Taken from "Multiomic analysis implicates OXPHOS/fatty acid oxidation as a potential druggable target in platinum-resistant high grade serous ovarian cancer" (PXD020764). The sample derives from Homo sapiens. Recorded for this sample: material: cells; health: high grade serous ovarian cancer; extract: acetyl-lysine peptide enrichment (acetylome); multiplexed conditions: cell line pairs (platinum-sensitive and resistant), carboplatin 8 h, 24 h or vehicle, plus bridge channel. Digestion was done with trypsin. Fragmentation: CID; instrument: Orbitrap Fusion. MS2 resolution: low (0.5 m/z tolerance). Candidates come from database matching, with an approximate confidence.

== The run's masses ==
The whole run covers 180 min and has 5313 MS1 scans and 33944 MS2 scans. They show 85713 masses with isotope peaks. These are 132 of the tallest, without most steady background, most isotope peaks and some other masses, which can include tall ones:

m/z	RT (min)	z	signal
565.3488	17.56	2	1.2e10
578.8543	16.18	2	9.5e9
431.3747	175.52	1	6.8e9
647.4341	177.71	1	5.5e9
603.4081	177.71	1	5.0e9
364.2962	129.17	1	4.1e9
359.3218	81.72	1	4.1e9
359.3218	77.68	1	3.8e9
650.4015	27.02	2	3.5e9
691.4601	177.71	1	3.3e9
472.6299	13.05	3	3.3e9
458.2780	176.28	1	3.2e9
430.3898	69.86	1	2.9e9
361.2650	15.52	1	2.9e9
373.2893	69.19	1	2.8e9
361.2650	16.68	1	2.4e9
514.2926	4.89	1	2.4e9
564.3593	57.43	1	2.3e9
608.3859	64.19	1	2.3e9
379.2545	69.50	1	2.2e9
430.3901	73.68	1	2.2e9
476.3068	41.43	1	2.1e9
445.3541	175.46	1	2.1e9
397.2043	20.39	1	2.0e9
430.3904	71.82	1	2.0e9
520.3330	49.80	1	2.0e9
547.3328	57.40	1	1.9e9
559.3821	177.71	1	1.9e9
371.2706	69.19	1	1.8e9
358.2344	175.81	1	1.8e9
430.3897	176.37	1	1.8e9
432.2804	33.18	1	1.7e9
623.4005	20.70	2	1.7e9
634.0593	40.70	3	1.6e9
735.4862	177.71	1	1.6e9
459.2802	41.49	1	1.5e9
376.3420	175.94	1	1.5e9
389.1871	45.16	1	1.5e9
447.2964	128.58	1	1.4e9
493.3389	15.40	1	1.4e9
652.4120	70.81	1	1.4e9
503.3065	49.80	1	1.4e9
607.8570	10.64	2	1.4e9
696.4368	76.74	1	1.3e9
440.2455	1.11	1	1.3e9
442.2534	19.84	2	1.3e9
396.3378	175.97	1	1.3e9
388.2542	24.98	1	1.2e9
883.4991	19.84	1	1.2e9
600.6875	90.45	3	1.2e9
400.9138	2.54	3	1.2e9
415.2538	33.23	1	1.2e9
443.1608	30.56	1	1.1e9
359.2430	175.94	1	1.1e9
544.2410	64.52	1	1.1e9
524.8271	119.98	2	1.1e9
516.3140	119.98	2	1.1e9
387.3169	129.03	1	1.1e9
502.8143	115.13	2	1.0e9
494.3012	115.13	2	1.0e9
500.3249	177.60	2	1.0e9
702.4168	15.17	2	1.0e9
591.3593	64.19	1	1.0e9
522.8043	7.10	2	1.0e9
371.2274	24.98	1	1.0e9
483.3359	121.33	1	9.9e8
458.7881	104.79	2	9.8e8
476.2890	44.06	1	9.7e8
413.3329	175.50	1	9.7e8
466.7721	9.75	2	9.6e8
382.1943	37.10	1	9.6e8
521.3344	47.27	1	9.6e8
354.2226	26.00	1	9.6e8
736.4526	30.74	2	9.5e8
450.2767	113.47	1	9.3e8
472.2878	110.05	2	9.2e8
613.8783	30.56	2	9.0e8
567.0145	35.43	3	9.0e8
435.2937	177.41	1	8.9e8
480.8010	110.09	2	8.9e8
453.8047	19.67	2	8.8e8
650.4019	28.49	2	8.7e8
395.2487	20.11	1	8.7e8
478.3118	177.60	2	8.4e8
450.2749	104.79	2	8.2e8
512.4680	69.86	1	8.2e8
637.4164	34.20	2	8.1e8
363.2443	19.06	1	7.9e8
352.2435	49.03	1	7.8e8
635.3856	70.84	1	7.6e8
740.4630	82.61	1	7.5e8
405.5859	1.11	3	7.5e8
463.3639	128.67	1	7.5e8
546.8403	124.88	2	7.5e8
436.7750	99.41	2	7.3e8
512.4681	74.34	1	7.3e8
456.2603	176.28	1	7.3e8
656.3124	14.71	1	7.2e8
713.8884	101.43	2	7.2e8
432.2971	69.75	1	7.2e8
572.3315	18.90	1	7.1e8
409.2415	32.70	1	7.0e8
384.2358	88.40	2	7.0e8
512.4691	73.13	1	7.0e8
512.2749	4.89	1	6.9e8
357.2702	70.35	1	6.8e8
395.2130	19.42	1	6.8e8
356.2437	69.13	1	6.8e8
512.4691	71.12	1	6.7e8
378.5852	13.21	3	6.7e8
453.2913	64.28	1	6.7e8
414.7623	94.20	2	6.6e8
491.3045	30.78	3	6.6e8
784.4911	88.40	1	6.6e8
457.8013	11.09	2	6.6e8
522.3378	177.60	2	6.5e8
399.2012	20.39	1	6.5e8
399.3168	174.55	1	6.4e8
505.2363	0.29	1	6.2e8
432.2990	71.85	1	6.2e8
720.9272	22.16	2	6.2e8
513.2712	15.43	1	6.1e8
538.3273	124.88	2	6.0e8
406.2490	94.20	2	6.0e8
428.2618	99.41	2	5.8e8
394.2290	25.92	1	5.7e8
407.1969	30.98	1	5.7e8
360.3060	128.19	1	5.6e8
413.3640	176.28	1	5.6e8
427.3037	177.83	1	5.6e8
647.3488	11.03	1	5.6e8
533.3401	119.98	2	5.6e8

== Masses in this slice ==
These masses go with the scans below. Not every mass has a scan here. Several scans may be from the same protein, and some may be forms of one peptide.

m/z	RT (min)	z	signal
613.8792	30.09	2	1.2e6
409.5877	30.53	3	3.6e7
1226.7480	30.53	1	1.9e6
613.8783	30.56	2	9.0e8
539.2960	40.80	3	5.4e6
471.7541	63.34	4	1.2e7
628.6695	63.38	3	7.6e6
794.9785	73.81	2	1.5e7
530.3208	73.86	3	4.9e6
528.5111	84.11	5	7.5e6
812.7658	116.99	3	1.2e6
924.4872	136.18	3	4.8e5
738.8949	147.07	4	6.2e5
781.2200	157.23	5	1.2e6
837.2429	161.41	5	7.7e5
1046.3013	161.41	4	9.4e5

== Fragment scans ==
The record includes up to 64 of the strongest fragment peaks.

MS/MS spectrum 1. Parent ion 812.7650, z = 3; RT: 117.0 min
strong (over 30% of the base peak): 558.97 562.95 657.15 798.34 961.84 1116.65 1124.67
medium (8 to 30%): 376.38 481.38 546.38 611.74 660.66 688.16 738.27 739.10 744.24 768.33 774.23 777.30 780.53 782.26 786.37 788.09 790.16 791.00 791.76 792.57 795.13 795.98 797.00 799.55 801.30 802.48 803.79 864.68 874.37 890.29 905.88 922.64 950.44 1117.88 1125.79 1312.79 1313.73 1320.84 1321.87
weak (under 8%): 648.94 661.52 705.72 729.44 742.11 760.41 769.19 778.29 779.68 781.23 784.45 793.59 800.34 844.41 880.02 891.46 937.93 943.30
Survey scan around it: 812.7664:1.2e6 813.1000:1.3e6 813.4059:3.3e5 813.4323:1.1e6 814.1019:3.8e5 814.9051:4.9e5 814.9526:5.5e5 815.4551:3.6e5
Peak annotations: y4+ 546.38 | y9++ 558.97 | b7++ 562.95 | y11++ 657.15 | y12-H2O++ 729.44 | b11++ 774.23 | b5-H2O+ 780.53 | y9+ 1116.65 | b7+ 1124.67 | b7+ iso1 1125.79 | y11+ 1312.79 | y11+ iso1 1313.73 | b9+ 1320.84 | b9+ iso1 1321.87
Rank 1: (tmt)-IIDINYYPVPEAC(cam)LSNK(ac)R, fairly high
From: Ribonucleoside-diphosphate reductase large subunit (RRM1, P23921)

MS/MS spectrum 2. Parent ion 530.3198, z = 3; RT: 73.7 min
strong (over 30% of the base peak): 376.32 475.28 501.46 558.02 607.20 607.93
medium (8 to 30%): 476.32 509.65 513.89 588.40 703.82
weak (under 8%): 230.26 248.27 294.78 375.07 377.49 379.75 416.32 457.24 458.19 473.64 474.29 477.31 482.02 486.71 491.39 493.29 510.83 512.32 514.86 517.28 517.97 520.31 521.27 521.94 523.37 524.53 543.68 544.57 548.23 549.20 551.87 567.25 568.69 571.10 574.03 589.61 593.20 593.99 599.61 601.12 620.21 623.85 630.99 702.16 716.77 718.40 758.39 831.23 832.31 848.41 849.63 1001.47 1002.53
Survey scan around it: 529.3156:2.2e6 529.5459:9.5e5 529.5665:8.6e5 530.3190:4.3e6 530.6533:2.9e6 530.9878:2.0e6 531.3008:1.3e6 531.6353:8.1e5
Peak annotations: y3++ 294.78 | y1+ 376.32 | y1+ iso1 377.49 | y4++ 379.75 | y2+ 475.28 | y2+ iso1 476.32 | b7++ 501.46 | y7-H2O++ 512.32 | y7++ 521.27 | b3+ 548.23 | b8++ 558.02 | y3+ 588.40 | b9++ or y9++ 607.20 | b7+ 1001.47 | b7+ iso1 1002.53
Rank 1: (tmt)-FGNPGEK(ac)LVK(tmt), high
From: Probable ATP-dependent RNA helicase DDX5 (DDX5, P17844)

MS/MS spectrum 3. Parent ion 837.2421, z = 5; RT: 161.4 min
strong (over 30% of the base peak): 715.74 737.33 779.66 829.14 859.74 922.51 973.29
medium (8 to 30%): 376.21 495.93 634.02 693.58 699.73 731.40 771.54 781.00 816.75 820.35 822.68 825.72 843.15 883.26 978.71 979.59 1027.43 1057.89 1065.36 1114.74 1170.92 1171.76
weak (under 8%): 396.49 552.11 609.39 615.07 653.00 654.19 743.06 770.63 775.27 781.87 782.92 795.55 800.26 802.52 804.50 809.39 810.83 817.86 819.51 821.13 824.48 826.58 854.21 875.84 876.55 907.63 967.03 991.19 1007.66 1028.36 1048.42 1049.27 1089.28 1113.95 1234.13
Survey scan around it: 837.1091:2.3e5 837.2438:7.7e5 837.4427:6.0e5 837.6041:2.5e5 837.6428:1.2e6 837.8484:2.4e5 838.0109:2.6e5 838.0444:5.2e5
Peak annotations: y1+ 376.21 | y6++ 495.93 | y8++ 634.02 | y9++ 715.74 | y10++ 779.66 | y18+++ 822.68 | y11++ 829.14 | b11++ 859.74 | y13++ 978.71 | b7-H2O+ 1027.43 | b7-H2O+ iso1 1028.36 | b15++ 1057.89 | b17++ 1170.92
Rank 1: (tmt)-LFNPNDDGK(tmt)EEPPTTLLWVQYYLAQHYDK(tmt), high
From: N-alpha-acetyltransferase 15, NatA auxiliary subunit (NAA15, Q9BXJ9)

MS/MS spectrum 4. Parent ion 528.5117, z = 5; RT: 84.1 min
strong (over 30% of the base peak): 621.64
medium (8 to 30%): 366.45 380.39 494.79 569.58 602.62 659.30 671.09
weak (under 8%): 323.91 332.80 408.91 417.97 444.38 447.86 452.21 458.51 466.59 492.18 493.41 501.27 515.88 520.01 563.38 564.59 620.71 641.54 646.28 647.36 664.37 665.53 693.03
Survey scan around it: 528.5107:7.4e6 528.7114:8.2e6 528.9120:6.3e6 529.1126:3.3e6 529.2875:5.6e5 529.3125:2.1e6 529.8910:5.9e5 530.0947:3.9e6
Peak annotations: none
Rank 1: not identified

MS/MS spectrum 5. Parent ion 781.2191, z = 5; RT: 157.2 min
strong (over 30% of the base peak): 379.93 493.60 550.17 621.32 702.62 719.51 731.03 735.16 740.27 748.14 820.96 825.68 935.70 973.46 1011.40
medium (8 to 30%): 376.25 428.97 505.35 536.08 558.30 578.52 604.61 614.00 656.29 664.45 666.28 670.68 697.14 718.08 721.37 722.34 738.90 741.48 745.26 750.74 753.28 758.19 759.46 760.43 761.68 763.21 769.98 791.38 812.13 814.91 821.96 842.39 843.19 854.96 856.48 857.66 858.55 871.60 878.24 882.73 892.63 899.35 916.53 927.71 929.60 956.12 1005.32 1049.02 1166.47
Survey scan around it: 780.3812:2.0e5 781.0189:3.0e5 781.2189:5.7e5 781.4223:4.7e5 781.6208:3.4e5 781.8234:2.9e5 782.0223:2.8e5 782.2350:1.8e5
Peak annotations: y1+ 376.25 | b4++ 379.93 | y5++ 428.97 | b6++ 493.60 | y2+ 505.35 | b7++ 550.17 | b8++ 578.52 | y3+ 604.61 | b9++ 614.00 | b3+ 621.32 | b10++ 670.68 | b17+++ 702.62 | y4+ 719.51 | b11++ 735.16 | b18+++ or b4-H2O+ 740.27 | y5+ 856.48 | b5+ 871.60 | b15++ 927.71 | b19++ 1166.47
Rank 1: (tmt)-DYIHINIGALELSANHNILQIVDVC(cam)HDVEK(tmt) via the M+1 peak, medium; (tmt)-DYIHINIGALELSAN(deam)HNILQIVDVC(cam)HDVEK(tmt), very low
From: Probable ATP-dependent RNA helicase DDX5 (DDX5, P17844), if the peptide is right

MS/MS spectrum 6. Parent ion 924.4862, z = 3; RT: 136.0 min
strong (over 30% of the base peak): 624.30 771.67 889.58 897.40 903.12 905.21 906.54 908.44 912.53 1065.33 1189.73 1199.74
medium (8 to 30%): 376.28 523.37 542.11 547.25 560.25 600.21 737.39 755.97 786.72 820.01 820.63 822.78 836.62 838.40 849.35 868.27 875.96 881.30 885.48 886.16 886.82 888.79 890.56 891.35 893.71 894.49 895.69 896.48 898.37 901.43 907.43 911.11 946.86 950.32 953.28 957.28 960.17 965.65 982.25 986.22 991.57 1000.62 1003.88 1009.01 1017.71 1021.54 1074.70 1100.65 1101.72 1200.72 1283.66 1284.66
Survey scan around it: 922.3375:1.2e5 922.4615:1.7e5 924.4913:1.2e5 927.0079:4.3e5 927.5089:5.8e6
Peak annotations: y1+ 376.28 | y2+ 523.37 | y3+ 624.30 | y4+ or b5+ 737.39 | b12++ 755.97 | y12++ 786.72 | b14++ 820.01 | y5+ 838.40 | b15++ 885.48 | y16++ or b17++ 1017.71 | b18-H2O++ 1065.33 | b8+ 1100.65 | y8+ 1189.73 | b9+ 1199.74 | b9+ iso1 1200.72
Rank 1: (tmt)-DGTYAVTYVPLTAGMYTLTM(ox)K(tmt) via the M+1 peak, fairly high
From: Filamin-B (FLNB, O75369)

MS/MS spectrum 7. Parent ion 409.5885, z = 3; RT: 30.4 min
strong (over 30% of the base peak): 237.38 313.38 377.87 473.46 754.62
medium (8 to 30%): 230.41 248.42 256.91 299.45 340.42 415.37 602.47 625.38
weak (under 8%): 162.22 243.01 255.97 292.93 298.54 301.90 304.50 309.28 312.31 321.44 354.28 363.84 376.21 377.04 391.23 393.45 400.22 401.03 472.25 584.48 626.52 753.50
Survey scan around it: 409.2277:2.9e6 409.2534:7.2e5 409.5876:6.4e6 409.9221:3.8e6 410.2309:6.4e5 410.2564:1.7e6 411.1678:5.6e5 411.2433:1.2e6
Peak annotations: y2++ 237.38 | b3++ 256.91 | y3++ 301.90 | b4++ 313.38 | y1+ 376.21 | b5++ 377.87 | b2+ 415.37 | y2+ 473.46 | y3-H2O+ 584.48 | y3+ 602.47 | b4+ 625.38 | b4+ iso1 626.52 | b5+ 754.62
Rank 1: (tmt)-GQPLEPK(tmt), high

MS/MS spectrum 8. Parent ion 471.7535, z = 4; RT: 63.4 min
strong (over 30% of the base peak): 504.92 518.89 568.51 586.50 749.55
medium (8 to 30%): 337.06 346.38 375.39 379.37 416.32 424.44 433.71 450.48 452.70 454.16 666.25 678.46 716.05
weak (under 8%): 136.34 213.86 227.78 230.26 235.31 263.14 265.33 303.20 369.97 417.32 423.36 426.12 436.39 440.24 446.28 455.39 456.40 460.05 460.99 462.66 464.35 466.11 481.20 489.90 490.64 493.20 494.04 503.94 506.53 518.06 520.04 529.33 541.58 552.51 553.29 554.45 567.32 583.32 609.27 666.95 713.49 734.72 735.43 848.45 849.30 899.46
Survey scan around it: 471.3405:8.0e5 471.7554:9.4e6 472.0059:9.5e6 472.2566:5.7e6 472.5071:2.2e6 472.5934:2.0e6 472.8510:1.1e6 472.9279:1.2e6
Peak annotations: b2++ 227.78 | y2+ 303.20 | b6+++ 346.38 | y6++ 375.39 | b7+++ 379.37 | y3+ 416.32 | y3+ iso1 417.32 | b8+++ 433.71 | b5++ 450.48 | b9+++ 452.70 | b2+ 454.16 | b6++ 518.89 | y4+ 529.33 | b3+ 553.29 | b7++ 568.51 | y5+ or y9++ 586.50 | y10++ 666.25 | b9++ 678.46 | b4+ 713.49 | y11++ 716.05 | y6+ 749.55 | y7+ 848.45 | y7+ iso1 849.30 | b5+ 899.46
Rank 1: (tmt)-SHVC(cam)WHVYGLLQR, high
From: N-alpha-acetyltransferase 15, NatA auxiliary subunit (NAA15, Q9BXJ9) (or a close relative)

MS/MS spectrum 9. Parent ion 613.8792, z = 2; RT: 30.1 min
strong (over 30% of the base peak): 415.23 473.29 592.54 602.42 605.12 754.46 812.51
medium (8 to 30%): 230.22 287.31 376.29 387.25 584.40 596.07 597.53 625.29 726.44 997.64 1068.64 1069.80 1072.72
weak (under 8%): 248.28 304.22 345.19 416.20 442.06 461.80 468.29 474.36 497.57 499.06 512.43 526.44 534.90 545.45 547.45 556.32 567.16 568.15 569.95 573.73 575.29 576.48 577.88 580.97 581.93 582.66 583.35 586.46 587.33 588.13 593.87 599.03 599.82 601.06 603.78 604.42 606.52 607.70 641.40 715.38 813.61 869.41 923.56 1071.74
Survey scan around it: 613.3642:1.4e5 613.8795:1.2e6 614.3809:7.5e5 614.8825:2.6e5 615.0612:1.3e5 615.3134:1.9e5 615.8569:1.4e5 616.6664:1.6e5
Same neutral mass as scan 7, in a different charge state and at about the same time. Shared peaks include that scan's b2+, b4+, b5+, y1+, y2+ and y3+.
Peak annotations: b1+ 287.31 | y1+ 376.29 | a2+ 387.25 | b2+ 415.23 | b2+ iso1 416.20 | y2+ 473.29 | y2+ iso1 474.36 | b3+ 512.43 | y3-H2O+ 584.40 | y3+ 602.42 | precursor-H2O++ 605.12 | b4+ 625.29 | y4+ 715.38 | a5+ 726.44 | b5+ 754.46 | y5+ 812.51 | y5+ iso1 813.61 | y6-NH3+ 923.56
Rank 1: (tmt)-GQPLEPK(tmt), high

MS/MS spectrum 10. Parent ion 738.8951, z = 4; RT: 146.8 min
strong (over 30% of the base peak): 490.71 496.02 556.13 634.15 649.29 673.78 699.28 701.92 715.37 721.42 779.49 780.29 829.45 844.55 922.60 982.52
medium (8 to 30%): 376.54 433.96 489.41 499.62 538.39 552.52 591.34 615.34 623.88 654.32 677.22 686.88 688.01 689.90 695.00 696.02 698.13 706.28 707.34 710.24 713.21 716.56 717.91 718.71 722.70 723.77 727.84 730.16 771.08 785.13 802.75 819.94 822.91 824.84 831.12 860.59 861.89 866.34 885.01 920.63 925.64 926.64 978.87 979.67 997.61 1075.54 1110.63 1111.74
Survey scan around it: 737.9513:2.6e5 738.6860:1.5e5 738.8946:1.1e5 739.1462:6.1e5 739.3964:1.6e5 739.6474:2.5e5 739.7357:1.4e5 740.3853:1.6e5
Relative to scan 3, the neutral mass is about 1229.62 Da lighter. The peaks in common include scan 3's y6++, y9++, y10++ and y13++.
Peak annotations: y6++ 496.02 | y7++ 552.52 | y3+ 654.32 | y9++ 715.37 | y10++ 779.49 | b13++ 925.64 | y13++ 978.87 | b14++ 982.52 | b7+ 997.61 | b8+ 1110.63 | b8+ iso1 1111.74
Rank 1: (tmt)-EEPPTTLLWVQYYLAQHYDK(tmt), high
From: N-alpha-acetyltransferase 15, NatA auxiliary subunit (NAA15, Q9BXJ9)

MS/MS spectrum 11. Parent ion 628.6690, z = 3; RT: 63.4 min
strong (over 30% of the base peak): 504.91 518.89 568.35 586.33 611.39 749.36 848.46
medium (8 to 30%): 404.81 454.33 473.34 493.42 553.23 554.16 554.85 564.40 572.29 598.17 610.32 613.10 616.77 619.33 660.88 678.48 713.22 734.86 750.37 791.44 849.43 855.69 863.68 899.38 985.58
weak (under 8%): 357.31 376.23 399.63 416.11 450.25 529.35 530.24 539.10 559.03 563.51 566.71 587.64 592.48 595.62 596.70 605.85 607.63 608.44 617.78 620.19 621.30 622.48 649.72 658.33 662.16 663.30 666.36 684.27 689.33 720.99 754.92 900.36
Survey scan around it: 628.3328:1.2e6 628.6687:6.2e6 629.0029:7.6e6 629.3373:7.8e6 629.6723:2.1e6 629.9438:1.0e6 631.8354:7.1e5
Same neutral mass as scan 8, at another charge and at about the same time. The peaks in common include that scan's b4+, b5+, b6++, b9++, y4+, y6+, y7+ and y10++.
Peak annotations: b2+ 454.33 | y8++ 493.42 | b6++ 518.89 | y4+ 529.35 | b3+ 553.23 | b7++ or y5-H2O+ 568.35 | y5+ 586.33 | y10++ 666.36 | b9++ 678.48 | b4+ 713.22 | b10++ 734.86 | y6+ 749.36 | y6+ iso1 750.37 | b11++ 791.44 | y7+ 848.46 | y7+ iso1 849.43 | b12++ 855.69 | b5+ 899.38 | b5+ iso1 900.36 | y8+ 985.58
Rank 1: (tmt)-SHVC(cam)WHVYGLLQR, high
From: N-alpha-acetyltransferase 15, NatA auxiliary subunit (NAA15, Q9BXJ9) (or a close relative)

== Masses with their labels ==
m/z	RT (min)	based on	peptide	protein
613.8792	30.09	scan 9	(tmt)-GQPLEPK(tmt)	-
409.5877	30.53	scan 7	(tmt)-GQPLEPK(tmt)	-
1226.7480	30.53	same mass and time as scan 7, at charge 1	(tmt)-GQPLEPK(tmt)	-
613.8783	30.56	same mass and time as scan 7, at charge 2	(tmt)-GQPLEPK(tmt)	-
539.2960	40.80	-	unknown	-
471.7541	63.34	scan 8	(tmt)-SHVC(cam)WHVYGLLQR	NAA15 (or a close relative)
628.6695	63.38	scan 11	(tmt)-SHVC(cam)WHVYGLLQR	NAA15 (or a close relative)
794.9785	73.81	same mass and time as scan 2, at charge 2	(tmt)-FGNPGEK(ac)LVK(tmt)	DDX5
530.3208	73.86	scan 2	(tmt)-FGNPGEK(ac)LVK(tmt)	DDX5
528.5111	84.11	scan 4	unknown	-
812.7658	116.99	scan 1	(tmt)-IIDINYYPVPEAC(cam)LSNK(ac)R	RRM1
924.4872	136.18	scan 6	(tmt)-DGTYAVTYVPLTAGMYTLTM(ox)K(tmt) via the M+1 peak	FLNB
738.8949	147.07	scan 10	(tmt)-EEPPTTLLWVQYYLAQHYDK(tmt)	NAA15
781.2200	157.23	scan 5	(tmt)-DYIHINIGALELSANHNILQIVDVC(cam)HDVEK(tmt) via the M+1 peak (uncertain)	DDX5, if the peptide is right
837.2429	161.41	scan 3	(tmt)-LFNPNDDGK(tmt)EEPPTTLLWVQYYLAQHYDK(tmt)	NAA15
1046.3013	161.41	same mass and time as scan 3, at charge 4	(tmt)-LFNPNDDGK(tmt)EEPPTTLLWVQYYLAQHYDK(tmt)	NAA15

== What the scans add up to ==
- Scans 3, 8, 10 and 11: 3 peptides of N-alpha-acetyltransferase 15, NatA auxiliary subunit (NAA15, Q9BXJ9). These scans cover residues 79-91 and 358-386 of its 866 residues. 1 of the peptides could also come from a close relative.